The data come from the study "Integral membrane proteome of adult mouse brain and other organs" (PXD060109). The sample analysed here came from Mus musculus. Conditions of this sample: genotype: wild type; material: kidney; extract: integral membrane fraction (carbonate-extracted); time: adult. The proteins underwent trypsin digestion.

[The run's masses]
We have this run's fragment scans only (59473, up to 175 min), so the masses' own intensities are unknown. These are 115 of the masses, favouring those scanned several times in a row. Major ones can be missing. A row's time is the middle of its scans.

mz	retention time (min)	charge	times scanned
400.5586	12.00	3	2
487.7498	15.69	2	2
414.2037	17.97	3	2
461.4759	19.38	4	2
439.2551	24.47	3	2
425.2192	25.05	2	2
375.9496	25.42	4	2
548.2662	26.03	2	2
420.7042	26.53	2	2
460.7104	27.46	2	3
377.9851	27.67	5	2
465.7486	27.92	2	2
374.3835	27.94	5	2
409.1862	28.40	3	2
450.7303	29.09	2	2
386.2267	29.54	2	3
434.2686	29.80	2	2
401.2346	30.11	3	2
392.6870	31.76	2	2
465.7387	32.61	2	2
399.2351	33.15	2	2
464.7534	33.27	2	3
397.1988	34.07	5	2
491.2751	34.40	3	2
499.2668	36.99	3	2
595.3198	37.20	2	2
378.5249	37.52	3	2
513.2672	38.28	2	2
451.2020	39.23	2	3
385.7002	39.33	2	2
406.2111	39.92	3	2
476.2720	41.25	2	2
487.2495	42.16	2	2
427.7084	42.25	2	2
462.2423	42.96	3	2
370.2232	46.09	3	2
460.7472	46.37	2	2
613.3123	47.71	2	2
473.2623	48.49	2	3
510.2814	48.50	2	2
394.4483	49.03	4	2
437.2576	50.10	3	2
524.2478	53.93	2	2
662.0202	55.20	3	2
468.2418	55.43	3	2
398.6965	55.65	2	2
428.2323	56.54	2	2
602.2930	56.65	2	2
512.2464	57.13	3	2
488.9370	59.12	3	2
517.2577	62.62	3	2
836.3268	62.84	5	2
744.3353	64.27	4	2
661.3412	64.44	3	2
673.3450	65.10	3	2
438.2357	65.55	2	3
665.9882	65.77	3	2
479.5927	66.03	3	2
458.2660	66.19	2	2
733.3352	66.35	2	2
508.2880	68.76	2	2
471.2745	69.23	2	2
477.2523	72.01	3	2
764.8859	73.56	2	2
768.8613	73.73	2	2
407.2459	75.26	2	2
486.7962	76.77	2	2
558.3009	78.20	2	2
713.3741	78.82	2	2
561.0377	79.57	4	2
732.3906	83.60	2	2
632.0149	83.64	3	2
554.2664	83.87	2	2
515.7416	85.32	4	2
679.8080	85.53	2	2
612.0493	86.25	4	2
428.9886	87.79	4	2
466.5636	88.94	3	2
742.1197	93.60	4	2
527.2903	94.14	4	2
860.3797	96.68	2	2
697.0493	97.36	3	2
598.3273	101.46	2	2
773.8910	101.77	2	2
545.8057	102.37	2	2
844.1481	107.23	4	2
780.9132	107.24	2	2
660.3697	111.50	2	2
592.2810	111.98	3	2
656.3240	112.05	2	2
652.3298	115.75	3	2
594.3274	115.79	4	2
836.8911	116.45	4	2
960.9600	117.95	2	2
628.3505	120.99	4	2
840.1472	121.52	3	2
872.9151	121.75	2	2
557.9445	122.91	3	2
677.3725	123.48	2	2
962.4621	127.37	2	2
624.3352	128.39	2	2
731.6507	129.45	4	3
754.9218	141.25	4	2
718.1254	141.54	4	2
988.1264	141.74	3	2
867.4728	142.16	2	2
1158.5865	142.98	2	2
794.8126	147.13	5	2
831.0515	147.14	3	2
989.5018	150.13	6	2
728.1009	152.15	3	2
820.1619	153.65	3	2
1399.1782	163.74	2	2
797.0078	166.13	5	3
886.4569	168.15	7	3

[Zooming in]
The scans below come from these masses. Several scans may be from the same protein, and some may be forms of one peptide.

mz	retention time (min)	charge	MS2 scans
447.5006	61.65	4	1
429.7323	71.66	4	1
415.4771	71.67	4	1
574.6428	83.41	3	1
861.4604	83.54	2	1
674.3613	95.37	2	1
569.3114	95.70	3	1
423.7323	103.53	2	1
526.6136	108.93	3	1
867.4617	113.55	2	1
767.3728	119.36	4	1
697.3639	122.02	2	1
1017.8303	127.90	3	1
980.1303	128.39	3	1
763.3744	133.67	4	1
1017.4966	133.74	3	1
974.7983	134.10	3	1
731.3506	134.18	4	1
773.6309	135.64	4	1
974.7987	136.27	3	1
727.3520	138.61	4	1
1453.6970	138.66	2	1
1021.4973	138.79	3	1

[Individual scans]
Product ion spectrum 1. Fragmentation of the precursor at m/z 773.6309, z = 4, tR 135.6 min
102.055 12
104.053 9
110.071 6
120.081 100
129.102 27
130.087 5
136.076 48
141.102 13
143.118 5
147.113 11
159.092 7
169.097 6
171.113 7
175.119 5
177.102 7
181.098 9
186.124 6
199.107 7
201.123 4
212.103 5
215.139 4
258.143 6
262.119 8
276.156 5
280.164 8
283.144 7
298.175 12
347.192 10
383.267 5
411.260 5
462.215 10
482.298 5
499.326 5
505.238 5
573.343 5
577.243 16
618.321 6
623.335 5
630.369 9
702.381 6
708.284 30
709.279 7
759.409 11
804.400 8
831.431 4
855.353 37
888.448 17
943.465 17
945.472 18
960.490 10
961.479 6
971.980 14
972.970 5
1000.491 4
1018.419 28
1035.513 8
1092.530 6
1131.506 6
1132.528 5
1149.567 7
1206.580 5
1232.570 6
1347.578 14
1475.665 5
Fragment ions: 102.055 -> imm. E; 104.053 -> imm. M; 120.081 -> imm. F; 129.102 -> y_1-H2O; 130.087 -> y_1-NH3; 136.076 -> imm. Y; 147.113 -> y_1; 171.113 -> internal PT-CO; 181.098 -> internal PT-H2O; 199.107 -> internal PT; 201.123 -> internal VT; 212.103 -> internal NP; 215.139 -> internal TL; 258.143 -> y_2-H2O; 262.119 -> internal FN; 276.156 -> y_2; 280.164 -> internal PTV-H2O; 298.175 -> internal PTV; 347.192 -> y_3; 411.260 -> internal PTVI; 462.215 -> y_4; 482.298 -> b_4-NH3; 499.326 -> b_4; 577.243 -> y_5; 630.369 -> b_5; 708.284 -> y_6; 759.409 -> b_6; 855.353 -> y_7; 888.448 -> b_7; 943.465 -> y_16 2+; 945.472 -> b_8; 1000.491 -> y_17 2+; 1018.419 -> y_8; 1092.530 -> b_9; 1131.506 -> y_9; 1206.580 -> b_10; 1232.570 -> y_10; 1347.578 -> y_11; 1475.665 -> y_12
Match: K(cam)VTLMEEGFNPTVIKDTLYFMDDAEK
Estimated confidence: 0.50
Could also be: (cam)-KVTLMEEGFNPTVIKDTLYFMDDAEK (0.35)
The site of the modification is ambiguous.
Source protein: Long-chain fatty acid transport protein 2 (Slc27a2, O35488)

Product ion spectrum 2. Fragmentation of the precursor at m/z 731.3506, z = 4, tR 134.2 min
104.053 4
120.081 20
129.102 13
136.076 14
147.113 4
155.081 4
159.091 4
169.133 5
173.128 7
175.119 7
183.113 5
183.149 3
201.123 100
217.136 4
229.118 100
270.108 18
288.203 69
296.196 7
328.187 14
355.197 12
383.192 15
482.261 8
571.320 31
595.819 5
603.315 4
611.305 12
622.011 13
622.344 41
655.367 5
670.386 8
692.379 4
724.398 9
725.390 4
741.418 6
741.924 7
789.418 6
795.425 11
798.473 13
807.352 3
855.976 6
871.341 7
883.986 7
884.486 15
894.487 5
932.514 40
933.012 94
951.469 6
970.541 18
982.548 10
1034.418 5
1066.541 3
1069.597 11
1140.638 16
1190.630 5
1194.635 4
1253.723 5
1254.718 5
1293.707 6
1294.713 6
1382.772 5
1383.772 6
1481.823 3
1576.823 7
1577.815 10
Fragment ions: 104.053 -> imm. M; 120.081 -> imm. F; 129.102 -> y_1-H2O; 136.076 -> imm. Y; 147.113 -> y_1; 173.128 -> a_2; 183.113 -> b_2-H2O; 201.123 -> b_2; 296.196 -> b_3-H2O; 807.352 -> y_7-CH4SO; 871.341 -> y_7; 951.469 -> y_16 2+; 1034.418 -> y_8
Match: VTLMEEGFNPTVIKDTLYFM(ox)DDAEK
Estimated confidence: 0.60
Source protein: Long-chain fatty acid transport protein 2 (Slc27a2, O35488), if the peptide is right
Likely also present: DIVPGDIVEIAVGDKVPADIR, charge 3, m/z 731.07; its peaks: 175.119 -> y_1; 229.118 -> b_2; 288.203 -> y_2; 328.187 -> b_3; 482.261 -> b_5; 571.320 -> y_5; 670.386 -> y_6; 1069.597 -> y_10; 1140.638 -> y_11; 1253.723 -> y_12; 1382.772 -> y_13

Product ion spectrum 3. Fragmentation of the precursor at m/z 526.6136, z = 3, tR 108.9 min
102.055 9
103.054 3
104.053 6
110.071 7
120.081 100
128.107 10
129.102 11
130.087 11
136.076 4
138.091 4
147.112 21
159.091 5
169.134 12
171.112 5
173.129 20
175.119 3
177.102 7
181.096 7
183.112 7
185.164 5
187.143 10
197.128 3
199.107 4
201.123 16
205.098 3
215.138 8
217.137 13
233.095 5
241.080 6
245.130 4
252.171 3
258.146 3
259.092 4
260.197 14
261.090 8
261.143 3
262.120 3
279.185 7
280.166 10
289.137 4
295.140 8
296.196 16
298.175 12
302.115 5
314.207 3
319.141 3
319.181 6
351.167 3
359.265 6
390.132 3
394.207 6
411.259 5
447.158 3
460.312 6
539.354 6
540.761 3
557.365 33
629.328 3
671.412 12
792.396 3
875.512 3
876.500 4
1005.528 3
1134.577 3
Fragment ions: 102.055 -> imm. E; 104.053 -> imm. M; 120.081 -> imm. F; 129.102 -> y_1-H2O; 130.087 -> y_1-NH3; 147.112 -> y_1; 171.112 -> internal PT-CO; 173.129 -> a_2; 177.102 -> internal GF-CO; 181.096 -> internal PT-H2O; 183.112 -> b_2-H2O; 187.143 -> internal TL-CO; 197.128 -> internal TL-H2O; 199.107 -> internal PT; 201.123 -> b_2; 205.098 -> internal GF; 215.138 -> internal TL; 217.137 -> internal LM-CO; 233.095 -> internal ME-CO; 241.080 -> internal EE-H2O; 245.130 -> internal LM; 259.092 -> internal EE; 260.197 -> y_2; 261.090 -> internal ME; 262.120 -> internal FN; 279.185 -> y_5 2+; 280.166 -> internal PTV-H2O; 296.196 -> b_3-H2O; 298.175 -> internal PTV; 314.207 -> b_3; 319.141 -> internal GFN; 359.265 -> y_3; 390.132 -> internal MEE; 411.259 -> internal PTVI; 460.312 -> y_4; 539.354 -> y_5-H2O; 557.365 -> y_5; 671.412 -> y_6
Match: VTLMEEGFNPTVIK
Estimated confidence: 0.99
Source protein: Long-chain fatty acid transport protein 2 (Slc27a2, O35488)

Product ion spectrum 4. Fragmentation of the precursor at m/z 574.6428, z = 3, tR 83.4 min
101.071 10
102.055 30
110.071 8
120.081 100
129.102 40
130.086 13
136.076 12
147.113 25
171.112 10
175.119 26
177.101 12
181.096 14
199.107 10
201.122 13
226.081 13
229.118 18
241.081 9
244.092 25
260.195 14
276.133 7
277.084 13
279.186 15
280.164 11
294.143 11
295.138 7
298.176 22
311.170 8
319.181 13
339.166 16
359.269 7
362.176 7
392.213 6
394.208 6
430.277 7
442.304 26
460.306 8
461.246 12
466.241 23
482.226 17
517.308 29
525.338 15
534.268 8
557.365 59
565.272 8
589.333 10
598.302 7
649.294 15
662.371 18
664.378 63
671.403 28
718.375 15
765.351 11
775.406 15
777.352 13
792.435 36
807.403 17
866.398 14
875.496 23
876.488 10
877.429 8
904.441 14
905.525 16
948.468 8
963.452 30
Relative to scan 3, this peptide measures about 144.09 Da heavier. Shared peaks include scan 3's y_1, y_2, y_3, y_4, y_5, y_5 2+ and y_6.
Fragment ions: 102.055 -> imm. E; 120.081 -> imm. F; 129.102 -> y_1-H2O; 130.086 -> y_1-NH3; 147.113 -> y_1; 260.195 -> y_2; 279.186 -> y_5 2+; 280.164 -> internal PTV-H2O; 298.176 -> internal PTV; 359.269 -> y_3; 362.176 -> internal TLM(ox); 442.304 -> b_4; 460.306 -> y_4; 525.338 -> b_5-CH4SO; 557.365 -> y_5; 589.333 -> b_5; 671.403 -> y_6; 718.375 -> b_6; 875.496 -> y_8; 904.441 -> b_8
Match: KVTLM(ox)EEGFNPTVIK
Estimated confidence: 0.99
Source protein: Long-chain fatty acid transport protein 2 (Slc27a2, O35488)
Likely also present: ENLQFSAALR, charge 2, m/z 574.81; its peaks: 175.119 -> y_1; 244.092 -> b_2; 430.277 -> y_4; 517.308 -> y_5; 664.378 -> y_6; 792.435 -> y_7

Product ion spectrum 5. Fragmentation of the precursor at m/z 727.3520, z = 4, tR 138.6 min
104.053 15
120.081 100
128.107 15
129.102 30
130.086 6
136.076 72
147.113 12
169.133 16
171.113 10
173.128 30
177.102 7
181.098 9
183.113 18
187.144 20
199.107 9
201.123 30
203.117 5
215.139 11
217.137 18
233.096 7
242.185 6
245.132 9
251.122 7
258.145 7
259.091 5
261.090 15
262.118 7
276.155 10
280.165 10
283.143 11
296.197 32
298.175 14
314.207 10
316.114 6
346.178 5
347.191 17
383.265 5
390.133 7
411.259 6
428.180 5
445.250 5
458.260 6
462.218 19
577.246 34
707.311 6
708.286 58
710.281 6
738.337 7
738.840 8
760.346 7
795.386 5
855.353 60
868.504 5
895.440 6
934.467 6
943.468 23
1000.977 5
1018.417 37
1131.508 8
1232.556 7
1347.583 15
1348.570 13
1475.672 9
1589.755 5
Relative to scan 3, this peptide measures about 1328.56 Da heavier. Shared peaks include that scan's b_2, b_3 and y_1. Shifted by that mass, divided by the ion's charge: scan 3's y_5 2+ to 943.468 (y_16 2+ here).
Fragment ions: 104.053 -> imm. M; 120.081 -> imm. F; 129.102 -> y_1-H2O; 130.086 -> y_1-NH3; 136.076 -> imm. Y; 147.113 -> y_1; 171.113 -> internal PT-CO; 173.128 -> a_2; 181.098 -> internal PT-H2O; 183.113 -> b_2-H2O; 187.144 -> internal TL-CO; 199.107 -> internal PT; 201.123 -> b_2; 215.139 -> internal TL; 217.137 -> internal LM-CO; 233.096 -> internal ME-CO; 242.185 -> internal IK; 245.132 -> internal LM; 258.145 -> y_2-H2O; 259.091 -> internal EE; 261.090 -> internal ME; 262.118 -> internal FN; 276.155 -> y_2; 280.165 -> internal PTV-H2O; 296.197 -> b_3-H2O; 298.175 -> internal PTV; 314.207 -> b_3; 316.114 -> internal EEG; 346.178 -> internal TLM; 347.191 -> y_3; 390.133 -> internal MEE; 411.259 -> internal PTVI; 428.180 -> y_7 2+; 445.250 -> b_4; 458.260 -> internal IKDT; 462.218 -> y_4; 577.246 -> y_5; 708.286 -> y_6; 738.337 -> y_12 2+; 738.840 -> y_12 2+ isotope; 760.346 -> b_7; 855.353 -> y_7; 934.467 -> y_16-H2O 2+; 943.468 -> y_16 2+; 1018.417 -> y_8; 1131.508 -> y_9; 1232.556 -> y_10; 1347.583 -> y_11; 1475.672 -> y_12
Match: VTLMEEGFNPTVIKDTLYFMDDAEK
Estimated confidence: 0.99
Source protein: Long-chain fatty acid transport protein 2 (Slc27a2, O35488)

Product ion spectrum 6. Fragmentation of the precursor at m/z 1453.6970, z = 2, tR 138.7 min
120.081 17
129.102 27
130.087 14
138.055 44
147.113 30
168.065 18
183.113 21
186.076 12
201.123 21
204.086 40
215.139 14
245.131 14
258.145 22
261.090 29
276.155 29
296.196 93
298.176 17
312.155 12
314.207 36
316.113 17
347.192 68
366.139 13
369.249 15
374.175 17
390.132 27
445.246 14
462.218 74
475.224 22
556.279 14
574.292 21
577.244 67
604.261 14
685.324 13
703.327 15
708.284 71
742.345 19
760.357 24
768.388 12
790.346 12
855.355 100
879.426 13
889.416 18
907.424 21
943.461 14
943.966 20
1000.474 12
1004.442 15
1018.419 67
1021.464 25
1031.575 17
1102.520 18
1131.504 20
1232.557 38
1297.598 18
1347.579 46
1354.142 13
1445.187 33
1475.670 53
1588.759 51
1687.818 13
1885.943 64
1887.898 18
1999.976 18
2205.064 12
The same neutral mass as scan 5, in a different charge state and at about the same time. Shared peaks include scan 5's y_6, y_7, y_8, y_9, y_10, y_11, y_12 and y_16 2+.
Fragment ions: 120.081 -> imm. F; 129.102 -> y_1-H2O; 130.087 -> y_1-NH3; 147.113 -> y_1; 183.113 -> b_2-H2O; 201.123 -> b_2; 215.139 -> internal TL; 245.131 -> internal LM; 258.145 -> y_2-H2O; 261.090 -> internal ME; 276.155 -> y_2; 296.196 -> b_3-H2O; 298.176 -> internal PTV; 314.207 -> b_3; 316.113 -> internal EEG; 347.192 -> y_3; 374.175 -> internal LME; 390.132 -> internal MEE; 445.246 -> b_4; 462.218 -> y_4; 475.224 -> internal TLME; 556.279 -> b_5-H2O; 574.292 -> b_5; 577.244 -> y_5; 685.324 -> b_6-H2O; 703.327 -> b_6; 708.284 -> y_6; 742.345 -> b_7-H2O; 760.357 -> b_7; 855.355 -> y_7; 879.426 -> b_16-H2O 2+; 889.416 -> b_8-H2O; 907.424 -> b_8; 943.461 -> y_16 2+; 943.966 -> y_16 2+ isotope; 1000.474 -> y_17 2+; 1004.442 -> b_9-NH3; 1018.419 -> y_8; 1021.464 -> b_9; 1102.520 -> y_19 2+; 1131.504 -> y_9; 1232.557 -> y_10; 1347.579 -> y_11; 1445.187 -> precursor-NH3 2+; 1475.670 -> y_12; 1588.759 -> y_13; 1687.818 -> y_14; 1885.943 -> y_16; 1999.976 -> y_17
Match: VTLMEEGFNPTVIKDTLYFMDDAEK
Estimated confidence: 0.99
Source protein: Long-chain fatty acid transport protein 2 (Slc27a2, O35488)

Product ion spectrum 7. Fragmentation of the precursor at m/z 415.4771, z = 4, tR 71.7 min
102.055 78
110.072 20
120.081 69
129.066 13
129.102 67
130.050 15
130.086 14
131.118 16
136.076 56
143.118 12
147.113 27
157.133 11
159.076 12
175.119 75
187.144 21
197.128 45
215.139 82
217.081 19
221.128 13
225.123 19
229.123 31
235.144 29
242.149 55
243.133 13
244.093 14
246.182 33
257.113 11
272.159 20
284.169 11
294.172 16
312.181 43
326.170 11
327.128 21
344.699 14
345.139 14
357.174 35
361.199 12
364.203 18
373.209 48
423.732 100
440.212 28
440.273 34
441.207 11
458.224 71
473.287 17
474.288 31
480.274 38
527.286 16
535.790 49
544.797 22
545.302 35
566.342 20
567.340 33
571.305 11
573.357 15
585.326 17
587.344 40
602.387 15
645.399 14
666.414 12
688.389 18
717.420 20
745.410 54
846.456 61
Fragment ions: 102.055 -> imm. E; 110.072 -> imm. H; 120.081 -> imm. F; 159.076 -> internal TG; 175.119 -> y_1; 187.144 -> internal TI-CO; 197.128 -> internal TI-H2O; 215.139 -> internal TI; 217.081 -> internal DT; 225.123 -> b_2-NH3; 242.149 -> b_2; 243.133 -> internal IE; 244.093 -> internal QD; 272.159 -> internal ITG; 294.172 -> y_4 2+; 312.181 -> y_2; 327.128 -> internal QDT-H2O; 344.699 -> y_5 2+; 345.139 -> internal QDT; 357.174 -> b_3; 364.203 -> y_6-H2O 2+; 373.209 -> y_6 2+; 423.732 -> y_7 2+; 440.212 -> b_4-H2O; 440.273 -> y_3; 458.224 -> b_4; 480.274 -> y_8 2+; 535.790 -> y_9-H2O 2+; 544.797 -> y_9 2+; 571.305 -> b_5; 587.344 -> y_4; 688.389 -> y_5; 745.410 -> y_6; 846.456 -> y_7
Match: IQDTIEITGTFKHR
Estimated confidence: 0.99
Source protein: Long-chain fatty acid transport protein 2 (Slc27a2, O35488)

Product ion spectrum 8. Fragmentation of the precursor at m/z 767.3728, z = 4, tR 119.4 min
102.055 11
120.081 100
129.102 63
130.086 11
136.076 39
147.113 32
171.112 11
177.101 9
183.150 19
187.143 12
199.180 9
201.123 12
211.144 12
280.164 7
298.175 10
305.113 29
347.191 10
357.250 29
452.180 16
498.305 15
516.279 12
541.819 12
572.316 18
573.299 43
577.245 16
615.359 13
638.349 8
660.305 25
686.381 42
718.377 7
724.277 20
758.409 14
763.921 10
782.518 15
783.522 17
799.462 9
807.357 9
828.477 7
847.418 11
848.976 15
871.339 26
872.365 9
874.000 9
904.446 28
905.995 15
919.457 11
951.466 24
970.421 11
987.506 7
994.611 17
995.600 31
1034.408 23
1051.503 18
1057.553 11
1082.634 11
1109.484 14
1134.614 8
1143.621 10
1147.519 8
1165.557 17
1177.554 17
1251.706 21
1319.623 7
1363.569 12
Relative to scan 4, the neutral mass is about 1344.56 Da heavier. Shared peaks include scan 4's b_6, b_8 and y_1. Shifted by that mass, divided by the ion's charge: scan 4's y_5 2+ to 951.466 (y_16 2+ here).
Fragment ions: 102.055 -> imm. E; 120.081 -> imm. F; 129.102 -> y_1-H2O; 130.086 -> y_1-NH3; 136.076 -> imm. Y; 147.113 -> y_1; 211.144 -> b_2-NH3; 280.164 -> internal PTV-H2O; 298.175 -> internal PTV; 347.191 -> y_3; 572.316 -> b_5-NH3; 577.245 -> y_5; 718.377 -> b_6; 724.277 -> y_6; 847.418 -> b_7; 871.339 -> y_7; 904.446 -> b_8; 919.457 -> y_16-CH4SO 2+; 951.466 -> y_16 2+; 987.506 -> b_9-CH4SO; 1034.408 -> y_8; 1051.503 -> b_9; 1165.557 -> b_10; 1363.569 -> y_11
Match: KVTLM(ox)EEGFNPTVIKDTLYFM(ox)DDAEK
Estimated confidence: 0.99
Source protein: Long-chain fatty acid transport protein 2 (Slc27a2, O35488)
Likely also present: KTVEKEILSDINGIM(ox)KPGLNAILGPTGGGK, charge 4, m/z 767.43; its peaks: 516.279 -> y_6; 573.299 -> y_7; 686.381 -> y_8; 799.462 -> y_9; 828.477 -> b_7; 1143.621 -> b_10; 1251.706 -> y_14

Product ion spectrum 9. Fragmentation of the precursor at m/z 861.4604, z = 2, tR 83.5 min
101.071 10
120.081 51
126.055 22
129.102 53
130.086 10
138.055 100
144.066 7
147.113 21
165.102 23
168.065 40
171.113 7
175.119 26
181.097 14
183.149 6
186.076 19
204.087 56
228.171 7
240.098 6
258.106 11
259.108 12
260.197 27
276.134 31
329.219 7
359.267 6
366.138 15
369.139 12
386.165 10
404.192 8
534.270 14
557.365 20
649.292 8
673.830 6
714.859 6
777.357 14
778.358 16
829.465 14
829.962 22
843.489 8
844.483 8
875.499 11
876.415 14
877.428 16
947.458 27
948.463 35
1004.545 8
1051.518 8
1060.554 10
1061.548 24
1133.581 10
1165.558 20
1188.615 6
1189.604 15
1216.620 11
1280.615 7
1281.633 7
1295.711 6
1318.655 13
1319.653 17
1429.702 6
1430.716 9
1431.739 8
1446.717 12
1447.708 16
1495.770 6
Same neutral mass as scan 4, at another charge and at about the same time. Shared peaks include scan 4's y_1, y_2, y_3, y_5 and y_8.
Fragment ions: 120.081 -> imm. F; 129.102 -> y_1-H2O; 130.086 -> y_1-NH3; 147.113 -> y_1; 228.171 -> b_2; 260.197 -> y_2; 329.219 -> b_3; 359.267 -> y_3; 557.365 -> y_5; 829.465 -> precursor-CH4SO 2+; 829.962 -> precursor-CH4SO 2+ isotope; 875.499 -> y_8; 1004.545 -> y_9; 1051.518 -> b_9; 1133.581 -> y_10; 1165.558 -> b_10; 1216.620 -> y_11-CH4SO; 1280.615 -> y_11
Match: KVTLM(ox)EEGFNPTVIK
Estimated confidence: 0.99
Source protein: Long-chain fatty acid transport protein 2 (Slc27a2, O35488)
Likely also present: FQQEQLAVQDEMVR, charge 2, m/z 860.92; its peaks: 175.119 -> y_1; 276.134 -> b_2; 404.192 -> b_3; 534.270 -> y_4; 777.357 -> y_6; 947.458 -> y_8; 1060.554 -> y_9

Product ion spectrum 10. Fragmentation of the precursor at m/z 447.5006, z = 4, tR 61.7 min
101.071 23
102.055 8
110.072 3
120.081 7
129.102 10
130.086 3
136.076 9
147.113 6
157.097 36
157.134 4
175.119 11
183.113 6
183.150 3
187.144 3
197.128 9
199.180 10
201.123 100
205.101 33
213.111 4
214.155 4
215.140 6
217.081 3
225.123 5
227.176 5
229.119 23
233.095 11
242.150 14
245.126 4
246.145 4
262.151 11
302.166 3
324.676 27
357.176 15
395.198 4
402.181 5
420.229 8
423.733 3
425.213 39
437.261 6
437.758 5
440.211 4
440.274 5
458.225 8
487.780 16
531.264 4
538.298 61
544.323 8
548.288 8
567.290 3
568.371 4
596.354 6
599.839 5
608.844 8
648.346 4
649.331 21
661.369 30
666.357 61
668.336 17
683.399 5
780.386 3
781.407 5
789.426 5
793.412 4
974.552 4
Relative to scan 7, this peptide measures about 128.09 Da heavier. Recurring here: that scan's b_2, b_3 and b_4. Shifted by that mass, divided by the ion's charge: that scan's y_2 to 440.274 (y_3 here), y_3 to 568.371 (y_4 here), y_6 2+ to 437.261 (y_7 2+ here), y_7 to 974.552 (y_8 here), y_7 2+ to 487.780 (y_8 2+ here).
Fragment ions: 101.071 -> imm. Q; 102.055 -> imm. E; 110.072 -> imm. H; 120.081 -> imm. F; 129.102 -> y_1-H2O; 130.086 -> y_1-NH3; 147.113 -> y_1; 214.155 -> a_2; 225.123 -> b_2-NH3; 242.150 -> b_2; 357.176 -> b_3; 437.261 -> y_7 2+; 440.211 -> b_4-H2O; 440.274 -> y_3; 458.225 -> b_4; 487.780 -> y_8 2+; 544.323 -> y_9 2+; 568.371 -> y_4; 599.839 -> y_10-H2O 2+; 608.844 -> y_10 2+; 974.552 -> y_8
Match: IQDTIEITGTFKHRK
Estimated confidence: 0.99
Source protein: Long-chain fatty acid transport protein 2 (Slc27a2, O35488)

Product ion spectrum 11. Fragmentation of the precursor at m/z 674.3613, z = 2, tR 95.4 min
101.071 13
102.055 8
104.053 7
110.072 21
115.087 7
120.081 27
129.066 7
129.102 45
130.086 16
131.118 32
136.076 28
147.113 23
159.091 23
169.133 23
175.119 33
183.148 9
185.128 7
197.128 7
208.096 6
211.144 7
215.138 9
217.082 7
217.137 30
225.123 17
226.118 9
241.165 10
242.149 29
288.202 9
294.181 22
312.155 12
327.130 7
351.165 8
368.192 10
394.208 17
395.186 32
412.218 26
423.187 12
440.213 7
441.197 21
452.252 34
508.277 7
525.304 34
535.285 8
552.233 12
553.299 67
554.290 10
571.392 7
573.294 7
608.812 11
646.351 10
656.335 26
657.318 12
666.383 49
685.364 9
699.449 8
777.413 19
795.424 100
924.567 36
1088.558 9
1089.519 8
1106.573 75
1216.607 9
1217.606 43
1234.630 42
Fragment ions: 101.071 -> imm. Q; 102.055 -> imm. E; 120.081 -> imm. F; 129.102 -> y_1-H2O; 130.086 -> y_1-NH3; 147.113 -> y_1; 197.128 -> internal TI-H2O; 215.138 -> internal TI; 225.123 -> b_2-NH3; 242.149 -> b_2; 294.181 -> y_2; 312.155 -> internal D(-h2o)TI; 327.130 -> internal QD(-h2o)T; 412.218 -> a_4; 423.187 -> b_4-NH3; 440.213 -> b_4; 441.197 -> internal D(-h2o)TIE; 452.252 -> y_4; 525.304 -> a_5; 535.285 -> b_5-H2O; 553.299 -> b_5; 608.812 -> y_11-H2O 2+; 666.383 -> y_6; 777.413 -> b_7-H2O; 795.424 -> b_7; 1088.558 -> y_10-H2O; 1106.573 -> y_10; 1216.607 -> y_11-H2O; 1217.606 -> y_11-NH3; 1234.630 -> y_11
Match: IQD(-h2o)TIEITGTFK
Estimated confidence: 0.50
Could also be: IQDT(-h2o)IEITGTFK (0.40)
The site of the modification is ambiguous.
Source protein: Long-chain fatty acid transport protein 2 (Slc27a2, O35488)

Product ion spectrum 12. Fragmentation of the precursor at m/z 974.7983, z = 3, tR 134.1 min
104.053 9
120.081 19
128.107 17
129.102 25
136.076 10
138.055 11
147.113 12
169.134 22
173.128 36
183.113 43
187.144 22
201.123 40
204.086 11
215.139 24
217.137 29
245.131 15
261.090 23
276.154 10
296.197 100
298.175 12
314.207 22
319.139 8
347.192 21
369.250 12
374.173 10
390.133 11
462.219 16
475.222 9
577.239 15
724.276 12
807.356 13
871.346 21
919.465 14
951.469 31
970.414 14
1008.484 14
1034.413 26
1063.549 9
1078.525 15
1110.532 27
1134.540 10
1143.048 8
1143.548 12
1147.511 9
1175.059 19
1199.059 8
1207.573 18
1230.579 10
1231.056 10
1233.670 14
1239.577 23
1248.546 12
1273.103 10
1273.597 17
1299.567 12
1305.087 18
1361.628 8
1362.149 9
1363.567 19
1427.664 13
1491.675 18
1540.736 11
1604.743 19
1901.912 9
Compared with scan 6, this peptide measures about 15.99 Da heavier. The peaks in common include scan 6's b_2, b_3, y_1, y_2, y_3, y_4 and y_5. Shifted by that mass: that scan's y_6 to 724.276, y_7 to 871.346, y_8 to 1034.413, y_9 to 1147.511, y_10 to 1248.546.
Fragment ions: 104.053 -> imm. M; 120.081 -> imm. F; 129.102 -> y_1-H2O; 136.076 -> imm. Y; 147.113 -> y_1; 173.128 -> a_2; 183.113 -> b_2-H2O; 187.144 -> internal TL-CO; 201.123 -> b_2; 215.139 -> internal TL; 217.137 -> internal LM-CO; 245.131 -> internal LM; 261.090 -> internal ME; 276.154 -> y_2; 296.197 -> b_3-H2O; 298.175 -> internal PTV; 314.207 -> b_3; 319.139 -> internal GFN; 347.192 -> y_3; 374.173 -> internal LME; 390.133 -> internal MEE; 462.219 -> y_4; 475.222 -> internal TLME; 577.239 -> y_5; 724.276 -> y_6; 807.356 -> y_7-CH4SO; 871.346 -> y_7; 919.465 -> y_16-CH4SO 2+; 951.469 -> y_16 2+; 970.414 -> y_8-CH4SO; 1008.484 -> y_17 2+; 1034.413 -> y_8; 1078.525 -> y_19-CH4SO 2+; 1110.532 -> y_19 2+; 1143.048 -> y_20-CH4SO 2+; 1143.548 -> y_20-CH4SO 2+ isotope; 1147.511 -> y_9; 1175.059 -> y_20 2+; 1207.573 -> y_21-CH4SO 2+; 1230.579 -> y_21-H2O 2+; 1231.056 -> y_21-NH3 2+; 1239.577 -> y_21 2+; 1248.546 -> y_10; 1299.567 -> y_11-CH4SO; 1305.087 -> y_22 2+; 1361.628 -> y_23 2+; 1363.567 -> y_11; 1427.664 -> y_12-CH4SO; 1491.675 -> y_12; 1604.743 -> y_13; 1901.912 -> y_16
Match: VTLMEEGFNPTVIKDTLYFM(ox)DDAEK
Estimated confidence: 0.99
Source protein: Long-chain fatty acid transport protein 2 (Slc27a2, O35488)

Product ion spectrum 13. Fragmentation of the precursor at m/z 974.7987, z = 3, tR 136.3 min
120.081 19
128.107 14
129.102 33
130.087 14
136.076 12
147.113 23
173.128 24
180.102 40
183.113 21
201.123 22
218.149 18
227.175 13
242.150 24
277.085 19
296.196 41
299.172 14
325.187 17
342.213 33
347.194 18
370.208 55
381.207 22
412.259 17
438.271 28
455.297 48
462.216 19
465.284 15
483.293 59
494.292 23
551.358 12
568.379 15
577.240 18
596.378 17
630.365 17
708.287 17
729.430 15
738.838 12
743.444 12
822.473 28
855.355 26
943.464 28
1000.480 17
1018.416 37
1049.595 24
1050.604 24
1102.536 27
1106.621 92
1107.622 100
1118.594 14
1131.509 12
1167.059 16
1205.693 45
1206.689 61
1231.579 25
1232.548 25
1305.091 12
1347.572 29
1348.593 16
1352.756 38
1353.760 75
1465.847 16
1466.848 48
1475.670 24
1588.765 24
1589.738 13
The same precursor as scan 12, but 2 min later. A modification may sit on another residue here, which would move the fragments between the two sites. The peaks in common include that scan's b_2, y_1, y_3, y_4, y_5 and y_22 2+.
Fragment ions: 120.081 -> imm. F; 129.102 -> y_1-H2O; 130.087 -> y_1-NH3; 136.076 -> imm. Y; 147.113 -> y_1; 173.128 -> a_2; 183.113 -> b_2-H2O; 201.123 -> b_2; 296.196 -> b_3-H2O; 347.194 -> y_3; 462.216 -> y_4; 577.240 -> y_5; 708.287 -> y_6; 855.355 -> y_7; 943.464 -> y_16 2+; 1000.480 -> y_17 2+; 1018.416 -> y_8; 1102.536 -> y_19 2+; 1131.509 -> y_9; 1167.059 -> y_20 2+; 1231.579 -> y_21 2+; 1232.548 -> y_10; 1305.091 -> y_22 2+; 1347.572 -> y_11; 1475.670 -> y_12; 1588.765 -> y_13
Match: VTLM(ox)EEGFNPTVIKDTLYFMDDAEK
Estimated confidence: 0.99
Source protein: Long-chain fatty acid transport protein 2 (Slc27a2, O35488)
Likely also present: IAGAGLLFVGGGIGGTILYAK, charge 2, m/z 974.57; its peaks: 218.149 -> y_2; 242.150 -> b_3; 370.208 -> b_5; 483.293 -> b_6; 596.378 -> b_7; 743.444 -> b_8; 822.473 -> y_8; 1049.595 -> y_11; 1106.621 -> y_12; 1205.693 -> y_13; 1352.756 -> y_14; 1465.847 -> y_15

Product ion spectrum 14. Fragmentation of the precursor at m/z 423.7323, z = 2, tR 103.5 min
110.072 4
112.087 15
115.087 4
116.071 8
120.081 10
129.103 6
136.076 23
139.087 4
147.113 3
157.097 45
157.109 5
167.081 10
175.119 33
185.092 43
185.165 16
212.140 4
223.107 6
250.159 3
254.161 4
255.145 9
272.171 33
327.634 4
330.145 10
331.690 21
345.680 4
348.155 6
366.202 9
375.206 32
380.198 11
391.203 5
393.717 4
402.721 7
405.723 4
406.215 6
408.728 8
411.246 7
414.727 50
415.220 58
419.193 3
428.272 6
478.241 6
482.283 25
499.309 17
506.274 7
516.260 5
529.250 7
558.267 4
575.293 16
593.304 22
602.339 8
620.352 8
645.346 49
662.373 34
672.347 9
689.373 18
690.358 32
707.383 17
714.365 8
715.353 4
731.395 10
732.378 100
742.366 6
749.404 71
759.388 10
Fragment ions: 112.087 -> imm. R-NH3; 136.076 -> imm. Y; 157.097 -> a_2; 157.109 -> y_1-H2O; 167.081 -> b_2-H2O; 175.119 -> y_1; 185.092 -> b_2; 250.159 -> y_4 2+; 254.161 -> y_2-H2O; 255.145 -> y_2-NH3; 272.171 -> y_2; 330.145 -> b_3-H2O; 331.690 -> y_5 2+; 348.155 -> b_3; 366.202 -> y_6-H2O 2+; 375.206 -> y_6 2+; 411.246 -> y_3-NH3; 414.727 -> precursor-H2O 2+; 415.220 -> precursor-NH3 2+; 419.193 -> b_4; 428.272 -> y_3; 478.241 -> internal SYAR; 482.283 -> y_4-NH3; 499.309 -> y_4; 558.267 -> b_5-NH3; 575.293 -> b_5; 645.346 -> y_5-NH3; 662.373 -> y_5; 672.347 -> b_6; 731.395 -> y_6-H2O; 732.378 -> y_6-NH3; 749.404 -> y_6
Match: PSYARPR
Estimated confidence: 0.99
Source protein: Long-chain fatty acid transport protein 2 (Slc27a2, O35488)

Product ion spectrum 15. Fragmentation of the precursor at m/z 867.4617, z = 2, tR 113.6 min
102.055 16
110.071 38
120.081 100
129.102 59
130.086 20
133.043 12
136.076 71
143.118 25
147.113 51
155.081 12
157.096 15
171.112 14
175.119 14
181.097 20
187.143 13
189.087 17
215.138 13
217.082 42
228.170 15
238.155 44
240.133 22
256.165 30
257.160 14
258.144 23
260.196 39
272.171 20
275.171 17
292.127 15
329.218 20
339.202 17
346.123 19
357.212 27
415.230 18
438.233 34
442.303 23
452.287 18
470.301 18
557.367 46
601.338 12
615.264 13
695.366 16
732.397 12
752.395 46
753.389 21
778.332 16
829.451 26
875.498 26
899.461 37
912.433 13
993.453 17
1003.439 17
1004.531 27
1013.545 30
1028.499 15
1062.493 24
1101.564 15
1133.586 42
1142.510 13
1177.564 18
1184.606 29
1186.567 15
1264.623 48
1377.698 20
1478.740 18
Relative to scan 4, the neutral mass is about 12.00 Da heavier. Shared peaks include scan 4's y_1, y_2, y_5 and y_8. Moved by the same mass: scan 4's b_5 to 601.338.
Fragment ions: 102.055 -> imm. E; 120.081 -> imm. F; 129.102 -> a_1; 130.086 -> y_1-NH3; 147.113 -> y_1; 157.096 -> b_1; 187.143 -> internal TL-CO; 215.138 -> internal TL; 228.170 -> a_2; 238.155 -> b_2-H2O; 256.165 -> b_2; 260.196 -> y_2; 329.218 -> a_3; 339.202 -> b_3-H2O; 357.212 -> b_3; 442.303 -> y_4-H2O; 452.287 -> b_4-H2O; 470.301 -> b_4; 557.367 -> y_5; 601.338 -> b_5; 875.498 -> y_8; 1004.531 -> y_9; 1133.586 -> y_10; 1177.564 -> b_10; 1264.623 -> y_11; 1377.698 -> y_12; 1478.740 -> y_13
Match: (fo)-KVTLMEEGFNPTVIK
Estimated confidence: 0.60
Could also be: K(fo)VTLMEEGFNPTVIK (0.25)
The site of the modification is ambiguous.
Source protein: Long-chain fatty acid transport protein 2 (Slc27a2, O35488)

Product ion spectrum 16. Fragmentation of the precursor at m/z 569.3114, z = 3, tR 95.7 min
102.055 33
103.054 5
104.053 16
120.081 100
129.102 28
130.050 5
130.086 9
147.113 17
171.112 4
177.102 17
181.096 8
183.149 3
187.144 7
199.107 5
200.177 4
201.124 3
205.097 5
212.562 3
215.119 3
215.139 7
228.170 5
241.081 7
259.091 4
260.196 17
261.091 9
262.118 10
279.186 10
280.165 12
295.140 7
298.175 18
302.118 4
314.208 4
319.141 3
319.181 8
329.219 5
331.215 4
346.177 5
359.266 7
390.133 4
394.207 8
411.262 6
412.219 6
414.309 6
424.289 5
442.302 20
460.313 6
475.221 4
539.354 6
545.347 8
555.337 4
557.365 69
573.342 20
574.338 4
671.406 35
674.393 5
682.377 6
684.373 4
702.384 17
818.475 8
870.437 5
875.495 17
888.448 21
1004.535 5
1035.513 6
Compared with scan 9, this peptide measures about 15.99 Da lighter. Shared peaks include scan 9's b_2, b_3, y_1, y_2, y_3, y_5, y_8 and y_9. Shifted by that mass: that scan's b_9 to 1035.513.
Fragment ions: 102.055 -> imm. E; 104.053 -> imm. M; 120.081 -> imm. F; 129.102 -> y_1-H2O; 130.086 -> y_1-NH3; 147.113 -> y_1; 171.112 -> internal PT-CO; 177.102 -> internal GF-CO; 181.096 -> internal PT-H2O; 187.144 -> internal TL-CO; 199.107 -> internal PT; 200.177 -> a_2; 201.124 -> internal VT; 205.097 -> internal GF; 215.139 -> internal TL; 228.170 -> b_2; 241.081 -> internal EE-H2O; 259.091 -> internal EE; 260.196 -> y_2; 261.091 -> internal ME; 262.118 -> internal FN; 279.186 -> y_5 2+; 280.165 -> internal PTV-H2O; 298.175 -> internal PTV; 314.208 -> internal VTL; 319.141 -> internal GFN; 329.219 -> b_3; 346.177 -> internal TLM; 359.266 -> y_3; 390.133 -> internal MEE; 411.262 -> internal PTVI; 412.219 -> internal NPTV; 414.309 -> a_4; 424.289 -> b_4-H2O; 442.302 -> b_4; 460.313 -> y_4; 475.221 -> internal TLME; 539.354 -> y_5-H2O; 545.347 -> a_5; 555.337 -> b_5-H2O; 557.365 -> y_5; 573.342 -> b_5; 671.406 -> y_6; 674.393 -> a_6; 684.373 -> b_6-H2O; 702.384 -> b_6; 818.475 -> y_7; 870.437 -> b_8-H2O; 875.495 -> y_8; 888.448 -> b_8; 1004.535 -> y_9; 1035.513 -> b_9
Match: KVTLMEEGFNPTVIK
Estimated confidence: 0.99
Source protein: Long-chain fatty acid transport protein 2 (Slc27a2, O35488)

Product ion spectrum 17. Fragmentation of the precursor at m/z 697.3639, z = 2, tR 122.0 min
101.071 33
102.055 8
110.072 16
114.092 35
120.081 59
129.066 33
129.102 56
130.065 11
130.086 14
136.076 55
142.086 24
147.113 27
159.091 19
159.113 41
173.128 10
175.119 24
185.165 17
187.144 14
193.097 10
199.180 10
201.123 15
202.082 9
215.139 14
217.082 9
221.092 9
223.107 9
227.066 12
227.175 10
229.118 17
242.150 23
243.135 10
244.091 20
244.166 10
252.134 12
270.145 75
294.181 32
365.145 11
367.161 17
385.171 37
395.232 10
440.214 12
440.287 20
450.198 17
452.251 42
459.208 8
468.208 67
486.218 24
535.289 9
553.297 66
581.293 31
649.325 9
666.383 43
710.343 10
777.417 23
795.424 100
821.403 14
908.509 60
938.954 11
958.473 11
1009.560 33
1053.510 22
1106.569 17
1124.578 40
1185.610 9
Fragment ions: 101.071 -> imm. Q; 102.055 -> imm. E; 114.092 -> a_1; 120.081 -> imm. F; 129.102 -> y_1-H2O; 130.086 -> y_1-NH3; 142.086 -> b_1; 147.113 -> y_1; 187.144 -> internal TI-CO; 215.139 -> internal TI; 217.082 -> internal DT; 242.150 -> a_2; 243.135 -> internal IE; 244.091 -> internal QD; 252.134 -> b_2-H2O; 270.145 -> b_2; 294.181 -> y_2; 367.161 -> b_3-H2O; 385.171 -> b_3; 395.232 -> y_3; 452.251 -> y_4; 459.208 -> internal DTIE; 468.208 -> b_4-H2O; 486.218 -> b_4; 535.289 -> y_5-H2O; 553.297 -> y_5; 581.293 -> b_5-H2O; 666.383 -> y_6; 710.343 -> b_6-H2O; 777.417 -> y_7-H2O; 795.424 -> y_7; 908.509 -> y_8; 1009.560 -> y_9; 1106.569 -> y_10-H2O; 1124.578 -> y_10
Match: (fo)-IQDTIEITGTFK
Estimated confidence: 0.90
Source protein: Long-chain fatty acid transport protein 2 (Slc27a2, O35488)

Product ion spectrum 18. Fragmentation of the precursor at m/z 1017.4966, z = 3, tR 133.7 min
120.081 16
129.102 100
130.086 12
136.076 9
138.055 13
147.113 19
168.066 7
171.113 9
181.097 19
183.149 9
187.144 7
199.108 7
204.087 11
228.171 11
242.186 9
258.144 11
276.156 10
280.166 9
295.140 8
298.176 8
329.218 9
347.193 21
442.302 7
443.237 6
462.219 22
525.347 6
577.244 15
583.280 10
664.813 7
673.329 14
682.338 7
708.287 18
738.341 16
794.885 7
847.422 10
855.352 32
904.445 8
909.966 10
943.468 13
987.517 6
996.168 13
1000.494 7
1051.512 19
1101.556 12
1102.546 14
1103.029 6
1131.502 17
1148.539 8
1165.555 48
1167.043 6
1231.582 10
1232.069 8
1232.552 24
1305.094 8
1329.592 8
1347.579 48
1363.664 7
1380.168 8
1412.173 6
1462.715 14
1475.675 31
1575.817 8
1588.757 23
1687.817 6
Compared with scan 8, the neutral mass is about 15.99 Da lighter. Recurring here: that scan's b_7, b_8, b_9, b_10, y_1, y_3 and y_5. Moved by the same mass, divided by the ion's charge: scan 8's y_6 to 708.287, y_7 to 855.352, y_11 to 1347.579, y_16 2+ to 943.468.
Fragment ions: 120.081 -> imm. F; 129.102 -> y_1-H2O; 130.086 -> y_1-NH3; 136.076 -> imm. Y; 147.113 -> y_1; 171.113 -> internal PT-CO; 181.097 -> internal PT-H2O; 199.108 -> internal PT; 228.171 -> b_2; 242.186 -> internal IK; 258.144 -> y_2-H2O; 276.156 -> y_2; 280.166 -> internal PTV-H2O; 298.176 -> internal PTV; 329.218 -> b_3; 347.193 -> y_3; 442.302 -> b_4; 462.219 -> y_4; 577.244 -> y_5; 583.280 -> b_10 2+; 673.329 -> b_12-H2O 2+; 682.338 -> b_12 2+; 708.287 -> y_6; 738.341 -> y_12 2+; 794.885 -> y_13 2+; 847.422 -> b_7; 855.352 -> y_7; 904.445 -> b_8; 909.966 -> b_16 2+; 943.468 -> y_16 2+; 987.517 -> b_9-CH4SO; 996.168 -> precursor-CH4SO 3+; 1000.494 -> y_17 2+; 1051.512 -> b_9; 1101.556 -> b_10-CH4SO; 1102.546 -> y_19 2+; 1131.502 -> y_9; 1148.539 -> b_10-NH3; 1165.555 -> b_10; 1167.043 -> y_20 2+; 1231.582 -> y_21 2+; 1232.552 -> y_10; 1305.094 -> y_22 2+; 1347.579 -> y_11; 1363.664 -> b_12; 1380.168 -> y_24-CH4SO 2+; 1412.173 -> y_24 2+; 1462.715 -> b_13; 1475.675 -> y_12; 1575.817 -> b_14; 1588.757 -> y_13; 1687.817 -> y_14
Match: KVTLM(ox)EEGFNPTVIKDTLYFMDDAEK
Estimated confidence: 0.99
Source protein: Long-chain fatty acid transport protein 2 (Slc27a2, O35488)

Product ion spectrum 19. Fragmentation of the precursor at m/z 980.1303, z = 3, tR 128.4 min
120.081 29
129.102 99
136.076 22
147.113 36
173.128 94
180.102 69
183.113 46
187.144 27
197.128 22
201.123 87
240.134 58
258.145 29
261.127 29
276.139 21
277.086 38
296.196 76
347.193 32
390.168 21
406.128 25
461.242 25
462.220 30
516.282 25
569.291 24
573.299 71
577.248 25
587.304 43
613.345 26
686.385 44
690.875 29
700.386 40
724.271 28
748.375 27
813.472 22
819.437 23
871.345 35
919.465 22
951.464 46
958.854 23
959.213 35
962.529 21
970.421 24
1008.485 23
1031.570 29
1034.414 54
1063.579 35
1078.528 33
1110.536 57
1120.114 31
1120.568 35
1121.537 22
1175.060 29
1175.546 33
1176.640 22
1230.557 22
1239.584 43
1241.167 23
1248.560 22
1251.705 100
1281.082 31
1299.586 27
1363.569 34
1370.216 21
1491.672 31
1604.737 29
Against scan 13, this peptide measures about 15.99 Da heavier. Shared peaks include scan 13's b_2, y_1, y_3, y_4 and y_5. Shifted by that mass: that scan's y_6 to 724.271, y_7 to 871.345, y_8 to 1034.414, y_10 to 1248.560, y_11 to 1363.569.
Fragment ions: 120.081 -> imm. F; 129.102 -> y_1-H2O; 136.076 -> imm. Y; 147.113 -> y_1; 173.128 -> a_2; 183.113 -> b_2-H2O; 201.123 -> b_2; 258.145 -> y_2-H2O; 261.127 -> internal LM(ox); 277.086 -> internal M(ox)E; 296.196 -> b_3-H2O; 347.193 -> y_3; 390.168 -> internal LM(ox)E; 406.128 -> internal M(ox)EE; 461.242 -> b_4; 462.220 -> y_4; 577.248 -> y_5; 724.271 -> y_6; 871.345 -> y_7; 919.465 -> y_16-CH4SO 2+; 951.464 -> y_16 2+; 970.421 -> y_8-CH4SO; 1008.485 -> y_17 2+; 1034.414 -> y_8; 1078.528 -> y_19-CH4SO 2+; 1110.536 -> y_19 2+; 1175.060 -> y_20 2+; 1239.584 -> y_21 2+; 1248.560 -> y_10; 1363.569 -> y_11; 1491.672 -> y_12; 1604.737 -> y_13
Match: VTLM(ox)EEGFNPTVIKDTLYFM(ox)DDAEK
Estimated confidence: 0.99
Source protein: Long-chain fatty acid transport protein 2 (Slc27a2, O35488)
Likely also present: TVEKEILSDINGIM(ox)KPGLNAILGPTGGGK, charge 3, m/z 980.20; its peaks: 573.299 -> y_7; 587.304 -> b_5; 686.385 -> y_8; 700.386 -> b_6; 813.472 -> b_7; 1251.705 -> y_14

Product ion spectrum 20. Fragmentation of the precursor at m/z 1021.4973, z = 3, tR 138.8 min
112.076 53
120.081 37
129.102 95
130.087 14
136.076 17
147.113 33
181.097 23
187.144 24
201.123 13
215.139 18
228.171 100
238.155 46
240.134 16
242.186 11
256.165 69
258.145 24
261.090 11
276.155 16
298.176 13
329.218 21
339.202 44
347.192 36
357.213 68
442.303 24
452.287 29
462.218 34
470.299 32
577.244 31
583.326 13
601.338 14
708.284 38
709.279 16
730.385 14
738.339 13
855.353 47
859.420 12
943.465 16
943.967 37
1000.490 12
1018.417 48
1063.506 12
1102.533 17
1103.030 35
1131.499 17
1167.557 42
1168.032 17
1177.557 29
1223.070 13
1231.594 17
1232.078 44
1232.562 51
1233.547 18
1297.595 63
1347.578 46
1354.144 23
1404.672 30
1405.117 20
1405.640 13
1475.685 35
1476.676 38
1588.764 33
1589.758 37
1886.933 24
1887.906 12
Compared with scan 8, the neutral mass is about 3.99 Da lighter. Recurring here: that scan's y_1, y_3 and y_5.
Fragment ions: 120.081 -> imm. F; 129.102 -> a_1; 130.087 -> y_1-NH3; 136.076 -> imm. Y; 147.113 -> y_1; 187.144 -> internal TL-CO; 201.123 -> internal VT; 215.139 -> internal TL; 228.171 -> a_2; 238.155 -> b_2-H2O; 242.186 -> internal IK; 256.165 -> b_2; 258.145 -> y_2-H2O; 261.090 -> internal ME; 276.155 -> y_2; 298.176 -> internal PTV; 329.218 -> a_3; 339.202 -> b_3-H2O; 347.192 -> y_3; 357.213 -> b_3; 442.303 -> a_4; 452.287 -> b_4-H2O; 462.218 -> y_4; 470.299 -> b_4; 577.244 -> y_5; 583.326 -> b_5-H2O; 601.338 -> b_5; 708.284 -> y_6; 730.385 -> b_6; 738.339 -> y_12 2+; 855.353 -> y_7; 859.420 -> b_7; 943.465 -> y_16 2+; 1000.490 -> y_17 2+; 1018.417 -> y_8; 1063.506 -> b_9; 1102.533 -> y_19 2+; 1103.030 -> y_19 2+ isotope; 1131.499 -> y_9; 1177.557 -> b_10; 1223.070 -> y_21-NH3 2+; 1232.562 -> y_10; 1347.578 -> y_11; 1475.685 -> y_12; 1476.676 -> y_12 isotope; 1588.764 -> y_13; 1589.758 -> y_13 isotope
Match: (fo)-KVTLMEEGFNPTVIKDTLYFMDDAEK
Estimated confidence: 0.85
Could also be: K(fo)VTLMEEGFNPTVIKDTLYFMDDAEK (0.05)
The site of the modification is ambiguous.
Source protein: Long-chain fatty acid transport protein 2 (Slc27a2, O35488)

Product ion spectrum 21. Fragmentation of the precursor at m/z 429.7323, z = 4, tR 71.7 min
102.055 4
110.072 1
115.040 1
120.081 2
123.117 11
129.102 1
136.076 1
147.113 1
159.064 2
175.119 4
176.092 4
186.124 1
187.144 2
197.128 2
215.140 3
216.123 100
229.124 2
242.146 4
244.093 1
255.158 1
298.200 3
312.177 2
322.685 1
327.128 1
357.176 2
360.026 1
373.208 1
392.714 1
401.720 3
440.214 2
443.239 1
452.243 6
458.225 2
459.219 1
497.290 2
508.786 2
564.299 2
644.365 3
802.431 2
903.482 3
Against scan 7, the neutral mass is about 57.02 Da heavier. Shared peaks include scan 7's b_3, b_4, y_1 and y_2. Shifted by that mass, divided by the ion's charge: that scan's y_3 to 497.290, y_4 to 644.365, y_4 2+ to 322.685, y_5 2+ to 373.208, y_6 to 802.431.
Fragment ions: 102.055 -> imm. E; 110.072 -> imm. H; 120.081 -> imm. F; 175.119 -> y_1; 312.177 -> y_2; 322.685 -> y_4 2+; 357.176 -> b_3; 373.208 -> y_5 2+; 392.714 -> y_6-H2O 2+; 401.720 -> y_6 2+; 440.214 -> b_4-H2O; 443.239 -> y_7-H2O 2+; 452.243 -> y_7 2+; 458.225 -> b_4; 497.290 -> y_3; 508.786 -> y_8 2+; 564.299 -> y_9-H2O 2+; 644.365 -> y_4; 802.431 -> y_6; 903.482 -> y_7
Match: IQDTIEITGTFK(cam)HR
Estimated confidence: 0.85
Could also be: IQDTIEITGTFKH(cam)R (0.05)
The site of the modification is ambiguous.
Source protein: Long-chain fatty acid transport protein 2 (Slc27a2, O35488)

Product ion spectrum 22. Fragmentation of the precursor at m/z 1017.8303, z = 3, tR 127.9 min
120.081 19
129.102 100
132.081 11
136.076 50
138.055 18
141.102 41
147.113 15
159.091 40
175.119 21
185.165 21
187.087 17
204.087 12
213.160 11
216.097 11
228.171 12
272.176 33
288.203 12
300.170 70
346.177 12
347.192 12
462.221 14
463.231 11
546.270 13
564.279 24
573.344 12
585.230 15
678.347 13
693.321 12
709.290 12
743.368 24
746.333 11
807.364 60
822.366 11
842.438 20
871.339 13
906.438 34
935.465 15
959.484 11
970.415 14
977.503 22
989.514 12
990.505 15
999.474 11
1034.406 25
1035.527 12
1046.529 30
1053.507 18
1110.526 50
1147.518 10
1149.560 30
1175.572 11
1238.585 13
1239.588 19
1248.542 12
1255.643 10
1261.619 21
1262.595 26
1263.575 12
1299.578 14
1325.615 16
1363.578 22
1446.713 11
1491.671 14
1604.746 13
Fragment ions: 120.081 -> imm. F; 129.102 -> y_1-H2O; 136.076 -> imm. Y; 147.113 -> y_1; 228.171 -> b_2; 346.177 -> internal TLM; 347.192 -> y_3; 462.221 -> y_4; 573.344 -> b_5; 746.333 -> y_12 2+; 871.339 -> y_7; 970.415 -> y_8-CH4SO; 999.474 -> y_17-H2O 2+; 1034.406 -> y_8; 1035.527 -> b_9; 1110.526 -> y_19 2+; 1147.518 -> y_9; 1149.560 -> b_10; 1239.588 -> y_21 2+; 1248.542 -> y_10; 1299.578 -> y_11-CH4SO; 1363.578 -> y_11; 1446.713 -> b_13; 1491.671 -> y_12; 1604.746 -> y_13
Match: KVTLMEEGFNPTVIKDTLYFM(ox)DDAEK via the M+1 peak
Estimated confidence: 0.99
Source protein: Long-chain fatty acid transport protein 2 (Slc27a2, O35488)

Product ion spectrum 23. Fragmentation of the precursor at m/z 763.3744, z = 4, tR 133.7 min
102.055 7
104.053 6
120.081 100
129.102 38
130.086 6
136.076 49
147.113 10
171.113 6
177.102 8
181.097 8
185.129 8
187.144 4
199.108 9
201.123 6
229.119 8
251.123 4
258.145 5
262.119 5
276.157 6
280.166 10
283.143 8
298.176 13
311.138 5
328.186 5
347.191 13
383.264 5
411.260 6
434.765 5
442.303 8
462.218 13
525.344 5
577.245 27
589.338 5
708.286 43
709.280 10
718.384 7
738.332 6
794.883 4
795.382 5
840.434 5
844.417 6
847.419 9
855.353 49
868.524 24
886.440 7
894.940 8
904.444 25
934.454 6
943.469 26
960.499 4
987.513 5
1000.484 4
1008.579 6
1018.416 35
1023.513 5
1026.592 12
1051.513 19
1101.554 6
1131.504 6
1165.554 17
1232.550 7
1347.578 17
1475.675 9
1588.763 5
The same neutral mass as scan 18, in a different charge state and at about the same time. Shared peaks include scan 18's y_10, y_11, y_12, y_12 2+, y_13, y_13 2+, y_16 2+ and y_17 2+.
Fragment ions: 102.055 -> imm. E; 104.053 -> imm. M; 120.081 -> imm. F; 129.102 -> y_1-H2O; 130.086 -> y_1-NH3; 136.076 -> imm. Y; 147.113 -> y_1; 171.113 -> internal PT-CO; 181.097 -> internal PT-H2O; 199.108 -> internal PT; 201.123 -> internal VT; 258.145 -> y_2-H2O; 262.119 -> internal FN; 276.157 -> y_2; 280.166 -> internal PTV-H2O; 283.143 -> internal YF-CO; 298.176 -> internal PTV; 311.138 -> internal YF; 347.191 -> y_3; 411.260 -> internal PTVI; 442.303 -> b_4; 462.218 -> y_4; 577.245 -> y_5; 589.338 -> b_5; 708.286 -> y_6; 718.384 -> b_6; 738.332 -> y_12 2+; 794.883 -> y_13 2+; 795.382 -> y_13 2+ isotope; 844.417 -> y_14 2+; 847.419 -> b_7; 855.353 -> y_7; 886.440 -> b_8-H2O; 894.940 -> y_15 2+; 904.444 -> b_8; 934.454 -> y_16-H2O 2+; 943.469 -> y_16 2+; 960.499 -> b_17 2+; 987.513 -> b_9-CH4SO; 1000.484 -> y_17 2+; 1018.416 -> y_8; 1023.513 -> a_9; 1051.513 -> b_9; 1101.554 -> b_10-CH4SO; 1131.504 -> y_9; 1165.554 -> b_10; 1232.550 -> y_10; 1347.578 -> y_11; 1475.675 -> y_12; 1588.763 -> y_13
Match: KVTLM(ox)EEGFNPTVIKDTLYFMDDAEK
Estimated confidence: 0.99
Source protein: Long-chain fatty acid transport protein 2 (Slc27a2, O35488)

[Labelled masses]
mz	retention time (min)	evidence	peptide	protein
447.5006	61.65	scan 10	IQDTIEITGTFKHRK	Slc27a2
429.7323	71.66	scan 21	IQDTIEITGTFK(cam)HR (site uncertain)	Slc27a2
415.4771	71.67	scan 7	IQDTIEITGTFKHR	Slc27a2
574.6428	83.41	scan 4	KVTLM(ox)EEGFNPTVIK	Slc27a2
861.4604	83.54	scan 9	KVTLM(ox)EEGFNPTVIK	Slc27a2
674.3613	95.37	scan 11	IQD(-h2o)TIEITGTFK (site uncertain)	Slc27a2
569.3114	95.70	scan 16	KVTLMEEGFNPTVIK	Slc27a2
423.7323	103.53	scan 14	PSYARPR	Slc27a2
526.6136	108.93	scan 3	VTLMEEGFNPTVIK	Slc27a2
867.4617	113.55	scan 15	(fo)-KVTLMEEGFNPTVIK (site uncertain)	Slc27a2
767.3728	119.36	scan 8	KVTLM(ox)EEGFNPTVIKDTLYFM(ox)DDAEK	Slc27a2
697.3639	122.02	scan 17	(fo)-IQDTIEITGTFK	Slc27a2
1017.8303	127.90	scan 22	KVTLMEEGFNPTVIKDTLYFM(ox)DDAEK via the M+1 peak	Slc27a2
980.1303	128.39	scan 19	VTLM(ox)EEGFNPTVIKDTLYFM(ox)DDAEK	Slc27a2
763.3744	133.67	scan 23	KVTLM(ox)EEGFNPTVIKDTLYFMDDAEK	Slc27a2
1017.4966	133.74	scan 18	KVTLM(ox)EEGFNPTVIKDTLYFMDDAEK	Slc27a2
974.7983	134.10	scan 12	VTLMEEGFNPTVIKDTLYFM(ox)DDAEK	Slc27a2
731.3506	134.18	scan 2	VTLMEEGFNPTVIKDTLYFM(ox)DDAEK (uncertain)	Slc27a2, if the peptide is right
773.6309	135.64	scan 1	K(cam)VTLMEEGFNPTVIKDTLYFMDDAEK (site uncertain)	Slc27a2
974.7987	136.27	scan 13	VTLM(ox)EEGFNPTVIKDTLYFMDDAEK	Slc27a2
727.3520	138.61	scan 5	VTLMEEGFNPTVIKDTLYFMDDAEK	Slc27a2
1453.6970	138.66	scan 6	VTLMEEGFNPTVIKDTLYFMDDAEK	Slc27a2
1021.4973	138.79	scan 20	(fo)-KVTLMEEGFNPTVIKDTLYFMDDAEK (site uncertain)	Slc27a2

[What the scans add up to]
- Scans 1, 3, 4, 5, 6, 7, 8, 9, 10, 11, 12, 13, 14, 15, 16, 17, 18, 19, 20, 21, 22 and 23: 8 peptides of Long-chain fatty acid transport protein 2 (Slc27a2, O35488). These scans cover residues 551-557 and 561-600 of its 620 residues. Scan 2 may belong here too.